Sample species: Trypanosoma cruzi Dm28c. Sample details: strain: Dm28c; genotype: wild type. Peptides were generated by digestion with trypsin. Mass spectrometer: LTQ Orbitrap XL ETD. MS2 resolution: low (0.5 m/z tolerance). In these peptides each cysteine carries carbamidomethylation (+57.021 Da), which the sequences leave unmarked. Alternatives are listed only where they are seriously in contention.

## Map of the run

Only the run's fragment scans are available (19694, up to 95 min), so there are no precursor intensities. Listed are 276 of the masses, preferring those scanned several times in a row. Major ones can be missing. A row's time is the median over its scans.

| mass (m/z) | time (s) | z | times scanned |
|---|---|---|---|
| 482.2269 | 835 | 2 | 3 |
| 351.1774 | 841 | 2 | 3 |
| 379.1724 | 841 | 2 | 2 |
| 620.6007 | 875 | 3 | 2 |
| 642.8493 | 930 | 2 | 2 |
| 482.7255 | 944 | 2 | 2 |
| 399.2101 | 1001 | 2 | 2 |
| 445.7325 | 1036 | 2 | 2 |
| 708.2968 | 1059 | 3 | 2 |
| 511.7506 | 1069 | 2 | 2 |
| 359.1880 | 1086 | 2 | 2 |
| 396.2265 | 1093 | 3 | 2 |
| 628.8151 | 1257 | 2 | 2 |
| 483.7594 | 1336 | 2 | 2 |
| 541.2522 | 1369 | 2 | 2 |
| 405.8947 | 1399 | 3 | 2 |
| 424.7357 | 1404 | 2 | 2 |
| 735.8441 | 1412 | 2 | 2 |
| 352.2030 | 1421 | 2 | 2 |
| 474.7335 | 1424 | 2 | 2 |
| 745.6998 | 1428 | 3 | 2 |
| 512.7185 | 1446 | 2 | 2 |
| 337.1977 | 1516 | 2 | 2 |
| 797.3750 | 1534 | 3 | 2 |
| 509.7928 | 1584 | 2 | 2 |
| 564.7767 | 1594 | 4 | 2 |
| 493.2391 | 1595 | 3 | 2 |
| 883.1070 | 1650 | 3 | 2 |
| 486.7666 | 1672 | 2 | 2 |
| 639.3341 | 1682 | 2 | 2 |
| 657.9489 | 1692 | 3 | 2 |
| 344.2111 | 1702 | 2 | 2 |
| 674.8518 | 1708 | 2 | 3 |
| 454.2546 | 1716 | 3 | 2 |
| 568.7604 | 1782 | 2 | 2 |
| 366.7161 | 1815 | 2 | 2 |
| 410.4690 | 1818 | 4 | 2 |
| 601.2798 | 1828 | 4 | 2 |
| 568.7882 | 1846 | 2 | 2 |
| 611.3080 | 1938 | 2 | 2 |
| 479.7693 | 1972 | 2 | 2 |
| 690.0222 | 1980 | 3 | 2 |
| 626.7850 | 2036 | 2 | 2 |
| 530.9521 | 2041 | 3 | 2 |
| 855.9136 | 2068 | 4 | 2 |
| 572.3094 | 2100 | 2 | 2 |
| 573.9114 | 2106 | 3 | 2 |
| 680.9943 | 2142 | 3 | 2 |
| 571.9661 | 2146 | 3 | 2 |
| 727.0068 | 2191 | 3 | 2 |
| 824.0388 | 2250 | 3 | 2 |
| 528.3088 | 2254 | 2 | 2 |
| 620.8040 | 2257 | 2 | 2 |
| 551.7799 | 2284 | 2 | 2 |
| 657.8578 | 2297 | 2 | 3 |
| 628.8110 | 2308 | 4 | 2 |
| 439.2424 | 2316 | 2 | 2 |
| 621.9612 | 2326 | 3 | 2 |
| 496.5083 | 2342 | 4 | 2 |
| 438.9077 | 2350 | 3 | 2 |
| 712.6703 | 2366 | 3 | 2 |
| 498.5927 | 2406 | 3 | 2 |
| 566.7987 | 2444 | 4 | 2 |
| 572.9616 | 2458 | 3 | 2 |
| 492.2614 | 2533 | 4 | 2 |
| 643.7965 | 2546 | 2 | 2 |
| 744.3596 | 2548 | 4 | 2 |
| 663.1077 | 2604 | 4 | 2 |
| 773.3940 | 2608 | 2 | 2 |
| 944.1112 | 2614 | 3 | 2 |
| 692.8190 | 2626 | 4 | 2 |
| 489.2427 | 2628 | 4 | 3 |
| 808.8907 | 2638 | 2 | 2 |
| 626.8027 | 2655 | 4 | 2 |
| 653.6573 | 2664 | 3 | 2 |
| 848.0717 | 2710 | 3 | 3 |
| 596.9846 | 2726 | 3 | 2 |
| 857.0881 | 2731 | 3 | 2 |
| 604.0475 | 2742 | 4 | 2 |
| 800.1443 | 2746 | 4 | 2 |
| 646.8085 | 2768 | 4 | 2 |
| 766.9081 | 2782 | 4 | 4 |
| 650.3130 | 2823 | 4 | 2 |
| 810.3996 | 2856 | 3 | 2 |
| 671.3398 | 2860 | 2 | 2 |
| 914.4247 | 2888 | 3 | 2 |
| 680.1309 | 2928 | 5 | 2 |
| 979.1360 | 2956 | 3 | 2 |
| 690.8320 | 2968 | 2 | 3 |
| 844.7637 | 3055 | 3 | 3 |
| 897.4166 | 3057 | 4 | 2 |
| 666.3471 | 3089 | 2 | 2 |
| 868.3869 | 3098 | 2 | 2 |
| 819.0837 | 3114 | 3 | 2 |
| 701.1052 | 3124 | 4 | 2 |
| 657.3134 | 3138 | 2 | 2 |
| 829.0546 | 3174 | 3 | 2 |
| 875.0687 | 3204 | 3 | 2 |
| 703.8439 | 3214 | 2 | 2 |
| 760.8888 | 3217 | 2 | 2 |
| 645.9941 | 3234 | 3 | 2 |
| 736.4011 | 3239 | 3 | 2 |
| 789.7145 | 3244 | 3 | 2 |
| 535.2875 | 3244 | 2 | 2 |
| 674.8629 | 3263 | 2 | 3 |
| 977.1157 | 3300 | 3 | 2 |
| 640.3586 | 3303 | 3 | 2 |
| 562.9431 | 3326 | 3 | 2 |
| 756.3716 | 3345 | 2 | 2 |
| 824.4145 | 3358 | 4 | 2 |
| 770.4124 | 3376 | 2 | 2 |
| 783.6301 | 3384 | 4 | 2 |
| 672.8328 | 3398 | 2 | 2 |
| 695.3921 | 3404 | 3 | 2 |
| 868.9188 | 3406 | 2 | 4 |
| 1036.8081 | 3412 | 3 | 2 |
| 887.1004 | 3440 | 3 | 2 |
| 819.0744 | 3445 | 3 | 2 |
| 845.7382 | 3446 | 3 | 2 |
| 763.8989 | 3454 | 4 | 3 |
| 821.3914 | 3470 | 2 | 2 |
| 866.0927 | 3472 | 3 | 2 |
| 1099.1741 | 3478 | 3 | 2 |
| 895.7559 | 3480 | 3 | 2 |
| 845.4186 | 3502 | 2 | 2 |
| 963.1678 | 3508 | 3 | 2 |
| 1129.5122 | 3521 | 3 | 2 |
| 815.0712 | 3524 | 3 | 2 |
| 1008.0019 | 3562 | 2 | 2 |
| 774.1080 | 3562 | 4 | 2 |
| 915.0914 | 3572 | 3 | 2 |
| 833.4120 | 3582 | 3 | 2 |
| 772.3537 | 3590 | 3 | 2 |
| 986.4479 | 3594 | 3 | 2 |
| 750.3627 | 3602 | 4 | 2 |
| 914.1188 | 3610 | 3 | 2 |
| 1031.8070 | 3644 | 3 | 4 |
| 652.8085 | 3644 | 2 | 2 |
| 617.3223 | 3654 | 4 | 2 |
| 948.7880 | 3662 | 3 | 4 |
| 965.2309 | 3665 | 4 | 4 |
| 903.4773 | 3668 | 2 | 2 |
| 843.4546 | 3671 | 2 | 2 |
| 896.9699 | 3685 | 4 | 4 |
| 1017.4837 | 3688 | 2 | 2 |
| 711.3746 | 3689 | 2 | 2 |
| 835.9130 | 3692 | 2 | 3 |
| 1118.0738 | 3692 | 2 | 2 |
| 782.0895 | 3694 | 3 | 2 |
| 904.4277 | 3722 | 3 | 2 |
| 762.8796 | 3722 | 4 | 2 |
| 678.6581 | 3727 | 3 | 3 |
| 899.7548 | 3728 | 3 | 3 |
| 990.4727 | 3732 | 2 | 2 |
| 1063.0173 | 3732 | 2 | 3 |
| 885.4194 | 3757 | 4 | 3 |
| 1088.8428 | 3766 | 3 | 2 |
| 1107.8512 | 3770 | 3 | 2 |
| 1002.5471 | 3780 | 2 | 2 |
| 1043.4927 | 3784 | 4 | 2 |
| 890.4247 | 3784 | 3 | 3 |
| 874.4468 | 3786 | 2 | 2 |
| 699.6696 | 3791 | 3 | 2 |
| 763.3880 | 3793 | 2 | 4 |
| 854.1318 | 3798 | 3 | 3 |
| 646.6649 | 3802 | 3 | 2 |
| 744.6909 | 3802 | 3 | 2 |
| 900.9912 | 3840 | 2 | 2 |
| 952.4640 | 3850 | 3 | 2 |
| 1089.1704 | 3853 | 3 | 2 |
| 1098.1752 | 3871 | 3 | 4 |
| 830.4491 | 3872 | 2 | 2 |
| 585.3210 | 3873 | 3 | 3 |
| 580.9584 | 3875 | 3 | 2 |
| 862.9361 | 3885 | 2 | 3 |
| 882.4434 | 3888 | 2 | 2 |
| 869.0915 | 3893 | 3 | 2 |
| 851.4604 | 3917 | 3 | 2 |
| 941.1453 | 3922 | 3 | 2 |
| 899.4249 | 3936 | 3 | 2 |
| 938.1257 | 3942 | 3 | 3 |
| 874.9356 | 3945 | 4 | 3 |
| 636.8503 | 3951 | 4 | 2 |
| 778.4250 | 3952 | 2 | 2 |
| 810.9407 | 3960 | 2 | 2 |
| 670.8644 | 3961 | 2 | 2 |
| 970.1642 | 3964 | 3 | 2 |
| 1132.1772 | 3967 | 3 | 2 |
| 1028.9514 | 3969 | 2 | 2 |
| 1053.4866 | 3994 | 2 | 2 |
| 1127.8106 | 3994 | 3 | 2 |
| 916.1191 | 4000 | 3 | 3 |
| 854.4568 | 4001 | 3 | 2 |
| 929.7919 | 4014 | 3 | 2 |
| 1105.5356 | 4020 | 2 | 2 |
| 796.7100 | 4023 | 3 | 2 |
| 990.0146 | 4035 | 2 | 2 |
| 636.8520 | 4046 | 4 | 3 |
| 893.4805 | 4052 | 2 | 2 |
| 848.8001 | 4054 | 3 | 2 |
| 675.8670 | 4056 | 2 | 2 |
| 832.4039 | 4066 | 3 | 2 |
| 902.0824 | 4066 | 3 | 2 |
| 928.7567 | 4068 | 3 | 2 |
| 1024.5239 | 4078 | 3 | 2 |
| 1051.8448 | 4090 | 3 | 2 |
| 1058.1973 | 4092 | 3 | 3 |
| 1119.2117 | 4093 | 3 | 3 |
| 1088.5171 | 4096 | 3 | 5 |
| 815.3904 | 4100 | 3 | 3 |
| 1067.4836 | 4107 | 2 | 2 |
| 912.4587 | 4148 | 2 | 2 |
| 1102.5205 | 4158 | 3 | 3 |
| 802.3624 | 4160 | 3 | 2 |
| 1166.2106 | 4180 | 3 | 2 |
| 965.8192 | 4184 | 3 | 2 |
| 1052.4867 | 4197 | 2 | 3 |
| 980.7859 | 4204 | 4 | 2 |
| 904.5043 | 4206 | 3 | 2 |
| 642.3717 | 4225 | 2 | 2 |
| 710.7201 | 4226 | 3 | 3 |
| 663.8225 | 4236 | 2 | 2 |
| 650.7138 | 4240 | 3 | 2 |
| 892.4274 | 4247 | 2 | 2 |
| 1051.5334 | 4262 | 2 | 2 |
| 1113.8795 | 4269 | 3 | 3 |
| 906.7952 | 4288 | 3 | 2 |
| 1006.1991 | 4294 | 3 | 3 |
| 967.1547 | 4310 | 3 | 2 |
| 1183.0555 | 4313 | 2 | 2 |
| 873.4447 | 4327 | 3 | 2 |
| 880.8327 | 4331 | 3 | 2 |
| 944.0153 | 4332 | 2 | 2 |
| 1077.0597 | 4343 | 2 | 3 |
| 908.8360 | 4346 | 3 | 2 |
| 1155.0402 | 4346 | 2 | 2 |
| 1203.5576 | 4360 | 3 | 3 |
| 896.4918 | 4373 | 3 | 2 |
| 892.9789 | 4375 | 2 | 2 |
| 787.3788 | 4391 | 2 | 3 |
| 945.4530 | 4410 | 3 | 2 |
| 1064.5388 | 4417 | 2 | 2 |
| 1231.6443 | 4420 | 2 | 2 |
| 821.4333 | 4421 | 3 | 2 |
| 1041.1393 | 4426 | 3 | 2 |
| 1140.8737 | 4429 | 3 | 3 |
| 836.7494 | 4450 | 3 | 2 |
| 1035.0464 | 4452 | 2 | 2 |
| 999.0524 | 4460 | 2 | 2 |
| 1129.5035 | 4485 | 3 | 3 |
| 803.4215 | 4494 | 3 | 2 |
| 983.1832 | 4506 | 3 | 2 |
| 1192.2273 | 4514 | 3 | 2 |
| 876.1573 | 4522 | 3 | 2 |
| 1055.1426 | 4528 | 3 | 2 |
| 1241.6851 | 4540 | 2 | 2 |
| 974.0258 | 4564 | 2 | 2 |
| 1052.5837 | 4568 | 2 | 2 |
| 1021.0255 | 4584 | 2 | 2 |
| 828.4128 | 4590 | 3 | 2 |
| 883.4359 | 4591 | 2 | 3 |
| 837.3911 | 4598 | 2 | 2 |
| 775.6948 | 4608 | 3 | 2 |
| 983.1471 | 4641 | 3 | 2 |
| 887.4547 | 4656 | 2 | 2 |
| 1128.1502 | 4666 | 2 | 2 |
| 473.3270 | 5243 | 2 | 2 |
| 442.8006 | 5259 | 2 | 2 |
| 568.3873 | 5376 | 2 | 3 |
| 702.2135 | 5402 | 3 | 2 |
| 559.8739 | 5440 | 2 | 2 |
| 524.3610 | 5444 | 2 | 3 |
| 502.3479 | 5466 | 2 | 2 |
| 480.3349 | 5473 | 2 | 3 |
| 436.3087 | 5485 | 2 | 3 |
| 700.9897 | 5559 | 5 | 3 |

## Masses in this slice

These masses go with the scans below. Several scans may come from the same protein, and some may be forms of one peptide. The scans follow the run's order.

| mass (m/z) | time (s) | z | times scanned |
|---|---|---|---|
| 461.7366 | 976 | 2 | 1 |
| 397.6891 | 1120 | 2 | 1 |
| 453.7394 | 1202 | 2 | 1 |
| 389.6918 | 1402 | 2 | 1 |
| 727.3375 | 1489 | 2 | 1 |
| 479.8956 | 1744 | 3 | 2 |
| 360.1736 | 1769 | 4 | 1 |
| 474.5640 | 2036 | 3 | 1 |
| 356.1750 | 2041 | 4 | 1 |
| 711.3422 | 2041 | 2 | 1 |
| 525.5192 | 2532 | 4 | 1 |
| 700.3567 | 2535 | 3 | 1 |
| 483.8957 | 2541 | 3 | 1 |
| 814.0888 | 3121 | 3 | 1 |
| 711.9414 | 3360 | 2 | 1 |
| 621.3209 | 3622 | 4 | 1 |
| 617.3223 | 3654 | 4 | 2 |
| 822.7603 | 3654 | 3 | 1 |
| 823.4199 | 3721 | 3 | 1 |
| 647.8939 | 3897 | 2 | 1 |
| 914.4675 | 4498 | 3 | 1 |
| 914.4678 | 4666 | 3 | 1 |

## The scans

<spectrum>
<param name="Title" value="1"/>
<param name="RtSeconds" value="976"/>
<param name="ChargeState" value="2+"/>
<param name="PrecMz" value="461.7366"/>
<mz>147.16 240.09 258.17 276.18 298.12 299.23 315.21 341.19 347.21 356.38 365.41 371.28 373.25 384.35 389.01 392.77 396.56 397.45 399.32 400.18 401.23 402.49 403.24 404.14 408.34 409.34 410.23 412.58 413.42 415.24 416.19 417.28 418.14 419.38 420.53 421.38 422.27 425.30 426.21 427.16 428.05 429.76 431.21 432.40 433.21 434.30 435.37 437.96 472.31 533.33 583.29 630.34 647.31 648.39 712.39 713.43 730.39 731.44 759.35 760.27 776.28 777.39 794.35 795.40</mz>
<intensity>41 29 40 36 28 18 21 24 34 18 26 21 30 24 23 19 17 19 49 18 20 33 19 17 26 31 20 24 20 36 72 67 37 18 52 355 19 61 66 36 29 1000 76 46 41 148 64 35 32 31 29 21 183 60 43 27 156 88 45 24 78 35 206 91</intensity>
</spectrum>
Sequences that fit:
  KM[Oxidation]NVSAEK, confident, 99%
Explained peaks:
147.16 y1
347.21 y3
434.30 y4
533.33 y5
794.35 y7
416.19 y4-H2O
759.35 b7-NH3
647.31 y6 or b6
760.27 b7-NH3 isotope
795.40 y7 isotope

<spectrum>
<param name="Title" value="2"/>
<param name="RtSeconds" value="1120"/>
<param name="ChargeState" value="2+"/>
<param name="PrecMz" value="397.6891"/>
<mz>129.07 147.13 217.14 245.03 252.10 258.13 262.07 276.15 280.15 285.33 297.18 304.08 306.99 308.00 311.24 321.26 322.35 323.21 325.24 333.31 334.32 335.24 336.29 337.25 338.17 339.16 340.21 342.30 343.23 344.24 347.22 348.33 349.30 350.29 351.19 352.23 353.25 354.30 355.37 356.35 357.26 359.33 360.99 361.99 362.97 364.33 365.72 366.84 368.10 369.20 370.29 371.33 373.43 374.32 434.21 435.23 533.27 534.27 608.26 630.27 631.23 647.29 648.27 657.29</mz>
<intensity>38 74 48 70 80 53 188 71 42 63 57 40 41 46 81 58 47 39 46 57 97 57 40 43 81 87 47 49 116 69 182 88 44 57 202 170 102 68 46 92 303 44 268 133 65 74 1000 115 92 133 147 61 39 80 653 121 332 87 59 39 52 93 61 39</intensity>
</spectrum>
Compared with scan 1, the neutral mass is about 128.10 Da lighter. Shared peaks include that scan's y1, y3, y4 and y5.
Sequences that fit:
  M[Oxidation]NVSAEK, confident, 99%
Explained peaks:
147.13 y1
276.15 y2
347.22 y3
434.21 y4
533.27 y5
647.29 y6
262.07 b2
360.99 b3
648.27 b6
129.07 y1-H2O
245.03 b2-NH3
631.23 b6-NH3
435.23 y4 isotope
534.27 y5 isotope

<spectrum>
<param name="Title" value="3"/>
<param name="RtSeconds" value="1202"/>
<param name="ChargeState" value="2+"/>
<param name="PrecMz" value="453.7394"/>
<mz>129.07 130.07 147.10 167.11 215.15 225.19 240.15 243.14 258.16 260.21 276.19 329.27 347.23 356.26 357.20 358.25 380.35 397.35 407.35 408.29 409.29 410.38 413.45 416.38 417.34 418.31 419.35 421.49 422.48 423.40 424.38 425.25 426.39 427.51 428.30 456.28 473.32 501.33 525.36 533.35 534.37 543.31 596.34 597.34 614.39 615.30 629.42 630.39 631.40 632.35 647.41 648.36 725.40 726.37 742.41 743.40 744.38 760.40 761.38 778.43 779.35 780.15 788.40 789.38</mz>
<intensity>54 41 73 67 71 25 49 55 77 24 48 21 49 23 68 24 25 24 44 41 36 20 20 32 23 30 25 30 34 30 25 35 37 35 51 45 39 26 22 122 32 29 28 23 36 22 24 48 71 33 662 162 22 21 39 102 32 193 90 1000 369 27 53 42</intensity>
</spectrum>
Relative to scan 1, the neutral mass is about 15.99 Da lighter. Recurring here: scan 1's y1, y3 and y5. Moved by the same mass: that scan's y7 to 778.43.
Sequences that fit:
  KMNVSAEK, confident, 99%
Explained peaks:
147.10 y1
276.19 y2
347.23 y3
533.35 y5
647.41 y6
778.43 y7
260.21 b2
473.32 b4
631.40 b6
760.40 b7
329.27 y3-H2O
629.42 y6-H2O
630.39 y6-NH3
243.14 b2-NH3
356.26 b3-H2O
357.20 b3-NH3
456.28 b4-NH3
543.31 b5-NH3
614.39 b6-NH3
742.41 b7-H2O
743.40 b7-NH3
534.37 y5 isotope
632.35 b6 isotope
648.36 y6 isotope
744.38 b7-NH3 isotope
779.35 y7 isotope

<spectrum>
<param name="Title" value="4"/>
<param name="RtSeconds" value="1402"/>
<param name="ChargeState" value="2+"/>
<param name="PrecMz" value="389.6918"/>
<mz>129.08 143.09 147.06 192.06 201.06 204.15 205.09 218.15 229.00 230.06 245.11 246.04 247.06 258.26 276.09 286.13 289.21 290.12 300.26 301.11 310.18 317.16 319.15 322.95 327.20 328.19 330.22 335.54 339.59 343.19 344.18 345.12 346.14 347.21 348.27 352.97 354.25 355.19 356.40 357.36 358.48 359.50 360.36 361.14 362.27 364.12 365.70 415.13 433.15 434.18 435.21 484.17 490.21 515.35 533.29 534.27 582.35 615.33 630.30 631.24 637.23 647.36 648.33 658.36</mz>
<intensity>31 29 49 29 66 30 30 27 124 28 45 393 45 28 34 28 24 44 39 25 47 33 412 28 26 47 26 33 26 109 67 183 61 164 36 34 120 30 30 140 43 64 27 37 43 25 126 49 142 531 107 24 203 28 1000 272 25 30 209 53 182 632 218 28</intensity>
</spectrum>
Compared with scan 2, the neutral mass is about 15.99 Da lighter. The peaks in common include that scan's y1, y2, y3, y4, y5 and y6. Shifted by that mass: scan 2's b2 to 246.04, b3 to 345.12.
Sequences that fit:
  MNVSAEK, confident, 99%
Explained peaks:
147.06 y1
276.09 y2
347.21 y3
434.18 y4
533.29 y5
647.36 y6
246.04 b2
345.12 b3
129.08 y1-H2O
515.35 y5-H2O
630.30 y6-NH3
229.00 b2-NH3
327.20 b3-H2O
328.19 b3-NH3
415.13 b4-NH3
317.16 a3
435.21 y4 isotope
534.27 y5 isotope
631.24 y6-NH3 isotope
648.33 y6 isotope

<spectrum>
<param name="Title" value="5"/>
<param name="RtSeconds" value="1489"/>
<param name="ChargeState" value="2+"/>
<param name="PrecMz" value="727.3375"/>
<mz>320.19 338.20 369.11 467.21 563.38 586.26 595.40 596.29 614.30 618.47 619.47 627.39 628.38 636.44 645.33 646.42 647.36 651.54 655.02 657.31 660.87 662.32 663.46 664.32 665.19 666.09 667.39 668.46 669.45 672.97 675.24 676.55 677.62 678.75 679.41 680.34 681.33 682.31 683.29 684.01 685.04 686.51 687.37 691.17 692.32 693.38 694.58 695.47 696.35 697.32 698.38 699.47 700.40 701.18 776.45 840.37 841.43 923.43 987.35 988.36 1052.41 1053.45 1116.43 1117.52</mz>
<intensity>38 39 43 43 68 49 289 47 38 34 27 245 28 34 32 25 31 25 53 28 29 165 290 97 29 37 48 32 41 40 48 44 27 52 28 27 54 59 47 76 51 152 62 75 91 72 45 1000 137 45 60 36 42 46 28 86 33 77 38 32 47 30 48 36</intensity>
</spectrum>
Sequences that fit:
  SLHEM[Oxidation]NPM[Oxidation]LGHR, fairly confident, 90%
Explained peaks:
369.11 y3
840.37 y7
1116.43 y9
627.39 y10^2+
338.20 b3
467.21 b4
614.30 b5
320.19 b3-H2O
586.26 a5
841.43 y7 isotope
1117.52 y9 isotope

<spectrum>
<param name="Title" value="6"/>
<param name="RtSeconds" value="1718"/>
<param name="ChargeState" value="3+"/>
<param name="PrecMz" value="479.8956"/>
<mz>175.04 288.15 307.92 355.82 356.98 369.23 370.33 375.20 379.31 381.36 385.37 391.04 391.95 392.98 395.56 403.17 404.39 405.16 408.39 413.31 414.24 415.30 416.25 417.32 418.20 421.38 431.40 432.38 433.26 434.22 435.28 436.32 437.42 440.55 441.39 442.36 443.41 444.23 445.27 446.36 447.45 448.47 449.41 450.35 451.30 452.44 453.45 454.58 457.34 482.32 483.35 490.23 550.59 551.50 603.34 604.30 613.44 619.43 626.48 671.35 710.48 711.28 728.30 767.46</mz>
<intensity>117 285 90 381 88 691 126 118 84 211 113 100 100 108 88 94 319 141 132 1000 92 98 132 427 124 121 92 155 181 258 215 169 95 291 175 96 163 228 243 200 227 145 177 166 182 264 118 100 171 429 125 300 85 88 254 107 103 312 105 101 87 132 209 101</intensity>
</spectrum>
Sequences that fit:
  SLHEM[Oxidation]NPMLGHR, confident, 99%
Explained peaks:
175.04 y1
369.23 y3
482.32 y4
613.44 y5
710.48 y6
355.82 y6^2+
619.43 y10^2+
728.30 b6
370.33 y3 isotope
483.35 y4 isotope

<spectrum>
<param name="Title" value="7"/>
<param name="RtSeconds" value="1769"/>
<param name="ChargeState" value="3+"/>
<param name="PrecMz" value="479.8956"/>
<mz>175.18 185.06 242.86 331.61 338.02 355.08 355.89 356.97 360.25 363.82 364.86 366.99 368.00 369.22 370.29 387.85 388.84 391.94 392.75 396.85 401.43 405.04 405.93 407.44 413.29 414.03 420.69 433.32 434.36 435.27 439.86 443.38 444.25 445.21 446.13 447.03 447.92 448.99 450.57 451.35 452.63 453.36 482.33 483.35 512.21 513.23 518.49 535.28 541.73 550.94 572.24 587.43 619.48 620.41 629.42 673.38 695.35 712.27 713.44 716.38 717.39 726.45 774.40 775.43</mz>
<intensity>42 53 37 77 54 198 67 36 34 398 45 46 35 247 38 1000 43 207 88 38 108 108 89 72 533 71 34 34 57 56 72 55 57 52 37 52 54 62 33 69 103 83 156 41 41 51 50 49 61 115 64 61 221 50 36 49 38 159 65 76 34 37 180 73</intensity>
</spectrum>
Same precursor as scan 6. A modification may sit on another residue here, which would move the fragments between the two sites. Recurring here: that scan's y1, y3, y4 and y10^2+.
Sequences that fit:
  SLHEMNPM[Oxidation]LGHR, confident, 99%
Explained peaks:
175.18 y1
369.22 y3
482.33 y4
629.42 y5
726.45 y6
363.82 y6^2+
550.94 y9^2+
619.48 y10^2+
413.29 y10^3+
712.27 b6
405.04 b7^2+
370.29 y3 isotope
483.35 y4 isotope
713.44 b6 isotope

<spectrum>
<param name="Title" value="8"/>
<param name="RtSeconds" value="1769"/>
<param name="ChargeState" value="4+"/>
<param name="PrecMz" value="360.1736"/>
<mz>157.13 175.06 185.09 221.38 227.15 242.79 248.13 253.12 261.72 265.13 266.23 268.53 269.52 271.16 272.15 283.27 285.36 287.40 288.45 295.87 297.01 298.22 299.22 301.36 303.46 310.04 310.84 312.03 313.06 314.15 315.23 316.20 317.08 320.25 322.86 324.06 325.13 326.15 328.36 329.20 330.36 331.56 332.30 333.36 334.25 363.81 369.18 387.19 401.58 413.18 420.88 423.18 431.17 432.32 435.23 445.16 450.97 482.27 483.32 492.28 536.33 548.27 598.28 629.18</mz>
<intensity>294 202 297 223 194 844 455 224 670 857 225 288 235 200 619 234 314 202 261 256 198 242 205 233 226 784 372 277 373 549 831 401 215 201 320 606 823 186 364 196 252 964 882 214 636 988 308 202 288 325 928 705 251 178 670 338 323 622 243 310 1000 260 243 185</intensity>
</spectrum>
The same neutral mass as scan 6, in a different charge state. A modification may sit on another residue here, which would move the fragments between the two sites. Recurring here: that scan's y1, y3 and y4.
Sequences that fit:
  SLHEMNPM[Oxidation]LGHR, confident, 99%
Explained peaks:
175.06 y1
369.18 y3
482.27 y4
629.18 y5
363.81 y6^2+
420.88 y7^2+
598.28 b5
320.25 b3-H2O
483.32 y4 isotope

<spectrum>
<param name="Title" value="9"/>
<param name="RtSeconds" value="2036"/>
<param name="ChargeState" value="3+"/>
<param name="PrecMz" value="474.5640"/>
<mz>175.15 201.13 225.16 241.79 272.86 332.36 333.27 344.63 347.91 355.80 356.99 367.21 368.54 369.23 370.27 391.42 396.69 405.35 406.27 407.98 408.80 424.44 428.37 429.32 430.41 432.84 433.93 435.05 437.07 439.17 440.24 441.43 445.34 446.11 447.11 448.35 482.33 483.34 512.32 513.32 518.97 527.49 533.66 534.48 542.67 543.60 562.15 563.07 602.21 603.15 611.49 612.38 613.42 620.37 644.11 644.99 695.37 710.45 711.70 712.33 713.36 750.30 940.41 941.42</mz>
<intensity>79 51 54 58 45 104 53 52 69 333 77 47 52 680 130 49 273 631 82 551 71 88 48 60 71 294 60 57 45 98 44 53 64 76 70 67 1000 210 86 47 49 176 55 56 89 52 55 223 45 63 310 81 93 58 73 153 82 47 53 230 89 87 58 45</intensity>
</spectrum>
Compared with scan 6, this peptide measures about 15.99 Da lighter. The peaks in common include scan 6's y1, y3, y4, y5, y6 and y6^2+. Shifted by that mass, divided by the ion's charge: scan 6's b6 to 712.33, y10^2+ to 611.49.
Sequences that fit:
  SLHEMNPMLGHR, confident, 99%
Explained peaks:
175.15 y1
369.23 y3
482.33 y4
613.42 y5
710.45 y6
355.80 y6^2+
542.67 y9^2+
611.49 y10^2+
407.98 y10^3+
201.13 b2
712.33 b6
405.35 b7^2+
940.41 b8
527.49 b9^2+
439.17 a4
370.27 y3 isotope
483.34 y4 isotope
713.36 b6 isotope

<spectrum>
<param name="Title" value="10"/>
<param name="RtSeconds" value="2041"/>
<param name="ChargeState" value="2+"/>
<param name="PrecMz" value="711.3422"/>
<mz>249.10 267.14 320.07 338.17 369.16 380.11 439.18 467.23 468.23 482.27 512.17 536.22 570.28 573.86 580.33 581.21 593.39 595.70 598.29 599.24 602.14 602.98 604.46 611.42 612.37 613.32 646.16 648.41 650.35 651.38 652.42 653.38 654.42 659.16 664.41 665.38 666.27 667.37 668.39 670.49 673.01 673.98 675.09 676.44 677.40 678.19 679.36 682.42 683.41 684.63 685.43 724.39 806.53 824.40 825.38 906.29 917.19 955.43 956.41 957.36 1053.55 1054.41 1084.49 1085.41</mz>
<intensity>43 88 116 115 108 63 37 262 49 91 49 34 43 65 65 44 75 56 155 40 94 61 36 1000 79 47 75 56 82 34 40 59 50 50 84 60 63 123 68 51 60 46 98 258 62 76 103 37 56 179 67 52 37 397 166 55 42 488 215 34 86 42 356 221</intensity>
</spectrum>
Same neutral mass as scan 9, at another charge and at about the same time. Shared peaks include scan 9's y3, y4, y5 and y10^2+.
Sequences that fit:
  SLHEMNPMLGHR, confident, 98%
Explained peaks:
369.16 y3
482.27 y4
613.32 y5
824.40 y7
955.43 y8
1084.49 y9
611.42 y10^2+
338.17 b3
467.23 b4
598.29 b5
1053.55 b9
320.07 b3-H2O
580.33 b5-H2O
439.18 a4
570.28 a5
468.23 b4 isotope
599.24 b5 isotope
825.38 y7 isotope
956.41 y8 isotope
1054.41 b9 isotope
1085.41 y9 isotope

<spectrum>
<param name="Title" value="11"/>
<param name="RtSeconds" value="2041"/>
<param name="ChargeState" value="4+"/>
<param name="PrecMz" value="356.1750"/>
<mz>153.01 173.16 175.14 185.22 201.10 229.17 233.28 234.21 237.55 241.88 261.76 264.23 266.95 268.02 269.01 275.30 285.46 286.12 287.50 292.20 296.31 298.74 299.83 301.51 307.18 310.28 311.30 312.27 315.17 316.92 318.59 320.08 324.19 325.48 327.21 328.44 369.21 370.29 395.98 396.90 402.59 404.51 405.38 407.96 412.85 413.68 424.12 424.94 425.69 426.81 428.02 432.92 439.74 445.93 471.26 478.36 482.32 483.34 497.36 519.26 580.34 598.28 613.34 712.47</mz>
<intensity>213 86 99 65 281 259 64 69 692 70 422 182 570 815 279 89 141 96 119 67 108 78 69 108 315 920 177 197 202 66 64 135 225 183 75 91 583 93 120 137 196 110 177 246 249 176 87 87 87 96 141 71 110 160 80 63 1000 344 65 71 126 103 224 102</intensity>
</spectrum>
The same neutral mass as scan 9, at another charge and at about the same time. The peaks in common include scan 9's b2, b7^2+, y1, y3, y4 and y5.
Sequences that fit:
  SLHEMNPMLGHR, confident, 99%
Explained peaks:
175.14 y1
312.27 y2
369.21 y3
185.22 y3^2+
482.32 y4
241.88 y4^2+
613.34 y5
307.18 y5^2+
237.55 y6^3+
412.85 y7^2+
478.36 y8^2+
201.10 b2
234.21 b4^2+
598.28 b5
405.38 b7^2+
173.16 a2
310.28 a3
370.29 y3 isotope
483.34 y4 isotope

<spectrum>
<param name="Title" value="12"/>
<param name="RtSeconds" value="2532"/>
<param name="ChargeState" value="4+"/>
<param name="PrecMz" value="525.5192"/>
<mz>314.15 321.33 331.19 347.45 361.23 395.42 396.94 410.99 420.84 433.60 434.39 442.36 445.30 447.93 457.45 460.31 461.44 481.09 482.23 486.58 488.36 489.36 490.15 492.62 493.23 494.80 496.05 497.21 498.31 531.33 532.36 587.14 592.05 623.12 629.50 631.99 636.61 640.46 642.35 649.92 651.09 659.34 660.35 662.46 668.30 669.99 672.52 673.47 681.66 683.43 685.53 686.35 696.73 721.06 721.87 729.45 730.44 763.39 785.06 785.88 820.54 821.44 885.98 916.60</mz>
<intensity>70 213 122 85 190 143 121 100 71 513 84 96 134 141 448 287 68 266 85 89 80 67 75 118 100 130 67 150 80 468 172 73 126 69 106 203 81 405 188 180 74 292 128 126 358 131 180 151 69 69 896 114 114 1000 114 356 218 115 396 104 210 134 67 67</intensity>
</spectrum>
Sequences that fit:
  PPLHEFVPHEDAAQAELAK, confident, 99%
Explained peaks:
331.19 y3
460.31 y4
531.33 y5
659.34 y6
730.44 y7
916.60 y9
640.46 y12^2+
763.39 y14^2+
668.30 y18^3+
445.30 b4
361.23 b6^2+
649.92 b11^2+
433.60 b11^3+
685.53 b12^2+
457.45 b12^3+
721.06 b13^2+
785.06 b14^2+
314.15 y3-NH3
642.35 y6-NH3
820.54 b7 or b15^2+
461.44 y4 isotope
532.36 y5 isotope
660.35 y6 isotope

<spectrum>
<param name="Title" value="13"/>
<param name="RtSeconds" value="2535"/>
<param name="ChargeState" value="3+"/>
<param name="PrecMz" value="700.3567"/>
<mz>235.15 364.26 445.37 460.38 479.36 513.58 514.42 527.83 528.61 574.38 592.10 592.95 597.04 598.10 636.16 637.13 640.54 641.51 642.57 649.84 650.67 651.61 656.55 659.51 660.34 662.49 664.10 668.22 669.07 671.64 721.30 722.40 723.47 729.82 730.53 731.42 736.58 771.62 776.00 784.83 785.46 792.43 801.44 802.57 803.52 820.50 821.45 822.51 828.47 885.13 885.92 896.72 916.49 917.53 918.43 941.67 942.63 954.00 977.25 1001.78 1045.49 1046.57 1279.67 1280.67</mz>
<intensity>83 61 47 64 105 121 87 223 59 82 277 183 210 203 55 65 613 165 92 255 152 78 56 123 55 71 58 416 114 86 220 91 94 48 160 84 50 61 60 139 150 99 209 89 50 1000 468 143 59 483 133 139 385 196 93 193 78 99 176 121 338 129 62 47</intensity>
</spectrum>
Same neutral mass as scan 12, in a different charge state and at about the same time. Shared peaks include scan 12's b11^2+, b14^2+, y4, y6, y7, y9, y12^2+ and y18^3+.
Sequences that fit:
  PPLHEFVPHEDAAQAELAK, confident, 99%
Explained peaks:
460.38 y4
659.51 y6
730.53 y7
801.44 y8
916.49 y9
1045.49 y10
1279.67 y12
640.54 y12^2+
896.72 y16^2+
1001.78 y18^2+
668.22 y18^3+
445.37 b4
574.38 b5
721.30 b6
527.83 b9^2+
649.84 b11^2+
784.83 b14^2+
885.13 b16^2+
941.67 b17^2+
977.25 b18^2+
776.00 b14-H2O^2+
792.43 a7
820.50 b15^2+ or b7
660.34 y6 isotope
722.40 b6 isotope
731.42 y7 isotope
802.57 y8 isotope
1046.57 y10 isotope

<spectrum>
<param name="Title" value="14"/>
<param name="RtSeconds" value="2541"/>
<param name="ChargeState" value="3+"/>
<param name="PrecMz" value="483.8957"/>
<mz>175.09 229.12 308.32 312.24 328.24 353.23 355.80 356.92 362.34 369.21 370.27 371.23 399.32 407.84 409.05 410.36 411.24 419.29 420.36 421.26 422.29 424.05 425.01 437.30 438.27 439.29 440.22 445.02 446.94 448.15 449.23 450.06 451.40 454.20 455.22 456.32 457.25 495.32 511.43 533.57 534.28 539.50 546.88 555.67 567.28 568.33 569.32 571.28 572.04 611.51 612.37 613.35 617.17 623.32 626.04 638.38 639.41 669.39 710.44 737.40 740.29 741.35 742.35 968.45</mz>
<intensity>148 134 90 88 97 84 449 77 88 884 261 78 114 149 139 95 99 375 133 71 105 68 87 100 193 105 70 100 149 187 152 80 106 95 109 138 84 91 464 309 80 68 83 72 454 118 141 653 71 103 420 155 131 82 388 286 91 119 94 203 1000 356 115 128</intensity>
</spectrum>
Relative to scan 11, this peptide measures about 27.99 Da heavier. Shared peaks include scan 11's y1, y2, y3 and y5. Shifted by that mass, divided by the ion's charge: scan 11's b2 to 229.12, b7^2+ to 419.29.
Sequences that fit:
  [Formyl]-SLHEMNPMLGHR, tentative, 55%
  S[Formyl]LHEMNPMLGHR, doubtful, 35%
The doubt is over which residue is modified.
Explained peaks, taking the likeliest candidate:
175.09 y1
312.24 y2
369.21 y3
613.35 y5
710.44 y6
355.80 y6^2+
611.51 y10^2+
229.12 b2
495.32 b4
740.29 b6
419.29 b7^2+
968.45 b8
638.38 b11^2+
410.36 b7-H2O^2+
370.27 y3 isotope
741.35 b6 isotope

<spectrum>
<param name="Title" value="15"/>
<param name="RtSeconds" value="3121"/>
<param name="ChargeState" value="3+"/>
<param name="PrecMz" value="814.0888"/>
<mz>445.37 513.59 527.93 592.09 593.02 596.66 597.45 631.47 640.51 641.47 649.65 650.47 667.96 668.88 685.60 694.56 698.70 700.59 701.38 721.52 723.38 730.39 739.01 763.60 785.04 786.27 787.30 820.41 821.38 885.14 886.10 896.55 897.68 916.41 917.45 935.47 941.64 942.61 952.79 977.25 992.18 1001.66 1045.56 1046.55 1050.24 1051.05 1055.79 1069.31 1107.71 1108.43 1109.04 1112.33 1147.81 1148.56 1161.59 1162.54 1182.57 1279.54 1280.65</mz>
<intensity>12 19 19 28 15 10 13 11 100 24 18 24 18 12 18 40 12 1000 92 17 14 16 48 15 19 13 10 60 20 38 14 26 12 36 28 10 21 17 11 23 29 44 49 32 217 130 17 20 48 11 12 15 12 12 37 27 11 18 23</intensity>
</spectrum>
Relative to scan 13, this peptide measures about 341.20 Da heavier. The peaks in common include that scan's y9, y10, y12^2+, y16^2+ and y18^2+. Shifted by that mass, divided by the ion's charge: scan 13's b11^2+ to 820.41 (b14^2+ here).
Sequences that fit:
  LLDPPLHEFVPHEDAAQAELAK, confident, 99%
Explained peaks:
916.41 y9
1045.56 y10
640.51 y12^2+
896.55 y16^2+
1001.66 y18^2+
1050.24 y19^2+
700.59 y19^3+
1107.71 y20^2+
739.01 y20^3+
1161.59 b10
820.41 b14^2+
1046.55 y10 isotope
1162.54 b10 isotope

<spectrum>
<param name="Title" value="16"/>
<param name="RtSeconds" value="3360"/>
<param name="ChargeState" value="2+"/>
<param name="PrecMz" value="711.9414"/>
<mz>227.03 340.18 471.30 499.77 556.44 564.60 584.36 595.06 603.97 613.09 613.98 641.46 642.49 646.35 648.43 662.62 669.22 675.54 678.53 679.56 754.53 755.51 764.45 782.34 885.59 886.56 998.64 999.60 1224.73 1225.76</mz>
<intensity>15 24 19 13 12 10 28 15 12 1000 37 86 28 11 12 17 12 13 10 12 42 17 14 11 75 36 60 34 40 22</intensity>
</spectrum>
Sequences that fit:
  VVPEIMIPLVGKK, confident, 99%
Explained peaks:
641.46 y6
754.53 y7
885.59 y8
998.64 y9
1224.73 y11
613.09 y11^2+
764.45 b7-H2O
642.49 y6 isotope
755.51 y7 isotope
886.56 y8 isotope
999.60 y9 isotope
1225.76 y11 isotope

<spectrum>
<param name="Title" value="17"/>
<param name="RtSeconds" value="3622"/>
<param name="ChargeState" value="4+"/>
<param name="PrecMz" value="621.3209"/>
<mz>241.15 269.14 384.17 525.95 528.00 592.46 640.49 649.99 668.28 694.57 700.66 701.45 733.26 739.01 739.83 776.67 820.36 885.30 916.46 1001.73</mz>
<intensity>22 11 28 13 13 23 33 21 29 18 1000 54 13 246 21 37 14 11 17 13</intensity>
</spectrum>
Sequences that fit:
  [Acetyl]-LLDPPLHEFVPHEDAAQAELAK, doubtful, 35%
Explained peaks:
916.46 y9
640.49 y12^2+
668.28 y18^3+
700.66 y19^3+
739.01 y20^3+
776.67 y21^3+
269.14 b2
384.17 b3

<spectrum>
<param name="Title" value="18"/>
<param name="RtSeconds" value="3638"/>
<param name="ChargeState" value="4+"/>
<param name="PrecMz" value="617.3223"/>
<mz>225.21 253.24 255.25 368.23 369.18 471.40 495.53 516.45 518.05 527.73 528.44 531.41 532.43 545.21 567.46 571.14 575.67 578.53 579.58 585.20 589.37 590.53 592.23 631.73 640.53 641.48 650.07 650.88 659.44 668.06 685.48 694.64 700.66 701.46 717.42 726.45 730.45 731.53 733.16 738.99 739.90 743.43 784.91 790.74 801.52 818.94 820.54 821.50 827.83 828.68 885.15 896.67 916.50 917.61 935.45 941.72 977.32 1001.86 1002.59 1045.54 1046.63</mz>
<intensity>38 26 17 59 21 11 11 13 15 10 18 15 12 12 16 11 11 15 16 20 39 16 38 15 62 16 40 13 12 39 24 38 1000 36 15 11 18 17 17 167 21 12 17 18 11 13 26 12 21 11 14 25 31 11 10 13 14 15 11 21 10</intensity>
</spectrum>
Relative to scan 15, this peptide measures about 26.02 Da heavier. Shared peaks include that scan's y9, y10, y12^2+, y16^2+, y19^3+ and y20^3+.
Sequences that fit:
  [Delta:H(2)C(2)]-LLDPPLHEFVPHEDAAQAELAK, fairly confident, 85%
Explained peaks:
916.50 y9
1045.54 y10
640.53 y12^2+
827.83 y15^2+
896.67 y16^2+
668.06 y18^3+
700.66 y19^3+
738.99 y20^3+
253.24 b2
368.23 b3
225.21 a2
369.18 b3 isotope
917.61 y9 isotope
1046.63 y10 isotope

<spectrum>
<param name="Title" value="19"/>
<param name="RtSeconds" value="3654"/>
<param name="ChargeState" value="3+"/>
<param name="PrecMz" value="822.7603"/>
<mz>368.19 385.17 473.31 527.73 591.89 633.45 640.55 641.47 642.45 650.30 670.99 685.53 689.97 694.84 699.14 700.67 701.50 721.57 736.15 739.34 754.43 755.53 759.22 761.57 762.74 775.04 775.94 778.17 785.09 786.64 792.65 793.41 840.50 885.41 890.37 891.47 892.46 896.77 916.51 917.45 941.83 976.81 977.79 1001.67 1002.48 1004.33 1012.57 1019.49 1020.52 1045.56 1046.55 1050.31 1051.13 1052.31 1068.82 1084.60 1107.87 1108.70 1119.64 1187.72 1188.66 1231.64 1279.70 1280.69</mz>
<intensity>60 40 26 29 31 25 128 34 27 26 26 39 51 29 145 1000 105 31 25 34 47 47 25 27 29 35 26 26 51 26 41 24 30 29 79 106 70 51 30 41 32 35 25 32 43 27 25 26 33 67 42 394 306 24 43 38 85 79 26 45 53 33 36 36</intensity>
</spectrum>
Same neutral mass as scan 18, in a different charge state and at about the same time. Recurring here: that scan's b3, y9, y10, y12^2+ and y19^3+.
Sequences that fit:
  [Delta:H(2)C(2)]-LLDPPLHEFVPHEDAAQAELAK, fairly confident, 85%
Explained peaks:
916.51 y9
1045.56 y10
1279.70 y12
640.55 y12^2+
689.97 y13^2+
1001.67 y18^2+
1050.31 y19^2+
700.67 y19^3+
1107.87 y20^2+
368.19 b3
1187.72 b10
1046.55 y10 isotope
1280.69 y12 isotope

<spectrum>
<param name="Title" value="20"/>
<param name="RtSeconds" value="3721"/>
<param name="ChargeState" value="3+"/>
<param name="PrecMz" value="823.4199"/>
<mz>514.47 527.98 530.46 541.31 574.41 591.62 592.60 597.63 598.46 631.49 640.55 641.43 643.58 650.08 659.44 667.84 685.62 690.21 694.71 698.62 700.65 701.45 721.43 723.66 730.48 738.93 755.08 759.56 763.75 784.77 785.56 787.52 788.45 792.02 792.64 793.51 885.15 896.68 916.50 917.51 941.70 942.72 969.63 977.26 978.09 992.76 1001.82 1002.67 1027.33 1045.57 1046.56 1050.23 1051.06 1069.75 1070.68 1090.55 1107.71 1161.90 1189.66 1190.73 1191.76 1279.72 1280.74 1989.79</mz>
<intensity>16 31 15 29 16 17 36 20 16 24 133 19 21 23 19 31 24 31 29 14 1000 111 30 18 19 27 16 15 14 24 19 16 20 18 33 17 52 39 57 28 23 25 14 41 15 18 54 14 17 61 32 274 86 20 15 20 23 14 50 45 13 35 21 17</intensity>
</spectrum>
Relative to scan 15, this peptide measures about 27.99 Da heavier. Recurring here: that scan's y9, y10, y12^2+, y18^2+, y19^2+, y19^3+, y20^2+ and y20^3+. Moved by the same mass: that scan's b10 to 1189.66.
Sequences that fit:
  [Formyl]-LLDPPLHEFVPHEDAAQAELAK, fairly confident, 85%
Explained peaks:
916.50 y9
1045.57 y10
1279.72 y12
640.55 y12^2+
690.21 y13^2+
1001.82 y18^2+
1050.23 y19^2+
700.65 y19^3+
1107.71 y20^2+
738.93 y20^3+
1090.55 b9
1189.66 b10
631.49 y12-H2O^2+
917.51 y9 isotope
1046.56 y10 isotope
1190.73 b10 isotope
1280.74 y12 isotope

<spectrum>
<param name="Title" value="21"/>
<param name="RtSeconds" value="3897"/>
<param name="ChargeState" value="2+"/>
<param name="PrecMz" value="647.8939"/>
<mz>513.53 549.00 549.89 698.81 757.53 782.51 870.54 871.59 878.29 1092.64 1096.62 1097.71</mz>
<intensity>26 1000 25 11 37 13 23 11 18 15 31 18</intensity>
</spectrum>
Against scan 16, this peptide measures about 128.10 Da lighter. Shifted by that mass, divided by the ion's charge: that scan's y6 to 513.53 (y5 here), y8 to 757.53 (y7 here), y9 to 870.54 (y8 here), y11 to 1096.62 (y10 here), y11^2+ to 549.00 (y10^2+ here).
Sequences that fit:
  VVPEIMIPLVGK, fairly confident, 90%
Explained peaks:
513.53 y5
757.53 y7
870.54 y8
1096.62 y10
549.00 y10^2+
782.51 b7
871.59 y8 isotope
1097.71 y10 isotope

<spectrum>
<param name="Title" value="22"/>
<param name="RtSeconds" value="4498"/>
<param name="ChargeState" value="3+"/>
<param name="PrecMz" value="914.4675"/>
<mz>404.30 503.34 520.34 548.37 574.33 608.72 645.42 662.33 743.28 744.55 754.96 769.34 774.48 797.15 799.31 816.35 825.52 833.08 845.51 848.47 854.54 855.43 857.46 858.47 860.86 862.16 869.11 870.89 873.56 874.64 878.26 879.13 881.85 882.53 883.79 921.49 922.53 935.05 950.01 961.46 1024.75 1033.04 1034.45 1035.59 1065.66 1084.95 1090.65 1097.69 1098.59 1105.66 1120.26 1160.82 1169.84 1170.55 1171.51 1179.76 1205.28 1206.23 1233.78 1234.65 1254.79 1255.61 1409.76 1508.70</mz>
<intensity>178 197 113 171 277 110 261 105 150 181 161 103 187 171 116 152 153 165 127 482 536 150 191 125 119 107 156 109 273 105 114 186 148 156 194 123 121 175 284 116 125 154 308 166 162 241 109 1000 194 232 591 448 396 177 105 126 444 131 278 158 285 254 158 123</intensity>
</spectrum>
Sequences that fit:
  LGITYPEVYNMQVQAIM[Oxidation]EAAVAVSK, confident, 99%
Explained peaks:
404.30 y4
503.34 y5
574.33 y6
921.49 y9
1034.45 y10
1105.66 y11
1233.78 y12
935.05 y17^2+
1097.69 y20^2+
548.37 b5
873.56 b8
1409.76 b12
1508.70 b13
754.96 b13^2+
854.54 b15^2+
1120.26 b20^2+
1169.84 b21^2+
1205.28 b22^2+
1254.79 b23^2+
1160.82 b21-H2O^2+
520.34 a5
645.42 y7 or b6
774.48 y8 or b7
845.51 a8 or b15-H2O^2+
874.64 b8 isotope
1035.59 y10 isotope
1234.65 y12 isotope

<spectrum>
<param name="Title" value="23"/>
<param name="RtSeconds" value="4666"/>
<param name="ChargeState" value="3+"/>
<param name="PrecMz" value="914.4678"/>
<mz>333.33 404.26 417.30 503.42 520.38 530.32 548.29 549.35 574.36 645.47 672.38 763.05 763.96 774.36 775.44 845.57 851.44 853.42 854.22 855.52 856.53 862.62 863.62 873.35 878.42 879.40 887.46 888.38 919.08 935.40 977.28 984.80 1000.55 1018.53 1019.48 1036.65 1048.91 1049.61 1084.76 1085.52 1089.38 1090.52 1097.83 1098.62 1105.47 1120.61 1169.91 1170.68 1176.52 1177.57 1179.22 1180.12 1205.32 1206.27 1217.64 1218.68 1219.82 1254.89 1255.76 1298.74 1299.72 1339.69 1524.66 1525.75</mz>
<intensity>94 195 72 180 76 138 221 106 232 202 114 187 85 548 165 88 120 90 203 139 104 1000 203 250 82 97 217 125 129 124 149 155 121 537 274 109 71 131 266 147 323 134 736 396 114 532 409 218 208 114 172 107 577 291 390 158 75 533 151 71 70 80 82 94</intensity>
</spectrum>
Same precursor as scan 22, but 3 min later. A modification may sit on another residue here, which would move the fragments between the two sites. Shared peaks include that scan's b21^2+, b22^2+, b23^2+, y4, y5, y6, y17^2+ and y20^2+.
Sequences that fit:
  LGITYPEVYNM[Oxidation]QVQAIMEAAVAVSK, confident, 99%
Explained peaks:
333.33 y3
404.26 y4
503.42 y5
574.36 y6
645.47 y7
1018.53 y10
1089.38 y11
1217.64 y12
935.40 y17^2+
1097.83 y20^2+
1179.22 y21^2+
548.29 b5
873.35 b8
1036.65 b9
1524.66 b13
763.05 b13^2+
862.62 b15^2+
919.08 b16^2+
1084.76 b19^2+
1169.91 b21^2+
1205.32 b22^2+
1254.89 b23^2+
887.46 y9-H2O
1000.55 y10-H2O
1298.74 y13-H2O
530.32 b5-H2O
855.52 b8-H2O
520.38 a5
774.36 b7 or y8
853.42 y16^2+ or b15-H2O^2+
984.80 y18^2+ or b17^2+
549.35 b5 isotope
888.38 y9-H2O isotope
1019.48 y10 isotope
1090.52 y11 isotope
1218.68 y12 isotope
1525.75 b13 isotope

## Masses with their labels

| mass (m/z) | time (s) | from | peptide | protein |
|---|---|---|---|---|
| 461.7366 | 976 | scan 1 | KM[Oxidation]NVSAEK | ppdk2 |
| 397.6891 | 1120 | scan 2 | M[Oxidation]NVSAEK | ppdk2 |
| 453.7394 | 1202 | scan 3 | KMNVSAEK | ppdk2 |
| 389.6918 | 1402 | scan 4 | MNVSAEK | ppdk2 |
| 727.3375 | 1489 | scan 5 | SLHEM[Oxidation]NPM[Oxidation]LGHR | ppdk2 |
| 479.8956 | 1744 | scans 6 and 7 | SLHEMNPM[Oxidation]LGHR | ppdk2 |
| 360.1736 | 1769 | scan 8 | SLHEMNPM[Oxidation]LGHR | ppdk2 |
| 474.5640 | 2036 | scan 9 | SLHEMNPMLGHR | ppdk2 |
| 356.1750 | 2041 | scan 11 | SLHEMNPMLGHR | ppdk2 |
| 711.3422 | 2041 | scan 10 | SLHEMNPMLGHR | ppdk2 |
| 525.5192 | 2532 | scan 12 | PPLHEFVPHEDAAQAELAK | ppdk2 |
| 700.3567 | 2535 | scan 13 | PPLHEFVPHEDAAQAELAK | ppdk2 |
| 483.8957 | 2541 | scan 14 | [Formyl]-SLHEMNPMLGHR (site uncertain) | ppdk2 |
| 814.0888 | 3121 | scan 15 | LLDPPLHEFVPHEDAAQAELAK | ppdk2 |
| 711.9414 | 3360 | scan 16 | VVPEIMIPLVGKK | ppdk2 |
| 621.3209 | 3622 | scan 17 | [Acetyl]-LLDPPLHEFVPHEDAAQAELAK (only a guess) | ppdk2, if the peptide is right |
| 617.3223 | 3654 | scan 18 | [Delta:H(2)C(2)]-LLDPPLHEFVPHEDAAQAELAK | ppdk2 |
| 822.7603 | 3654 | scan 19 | [Delta:H(2)C(2)]-LLDPPLHEFVPHEDAAQAELAK | ppdk2 |
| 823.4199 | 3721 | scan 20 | [Formyl]-LLDPPLHEFVPHEDAAQAELAK | ppdk2 |
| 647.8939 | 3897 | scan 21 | VVPEIMIPLVGK | ppdk2 |
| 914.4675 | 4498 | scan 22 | LGITYPEVYNMQVQAIM[Oxidation]EAAVAVSK | ppdk2 |
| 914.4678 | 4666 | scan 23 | LGITYPEVYNM[Oxidation]QVQAIMEAAVAVSK | ppdk2 |

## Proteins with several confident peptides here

- Scans 1, 2, 3, 4, 5, 6, 7, 8, 9, 10, 11, 12, 13, 14, 15, 16, 18, 19, 20, 21, 22 and 23: 8 peptides of Pyruvate, phosphate dikinase (ppdk2, Q9GN79). These scans cover residues 644-673, 680-691, 695-719 and 724-736 of its 913 residues. Scan 17 may belong here too.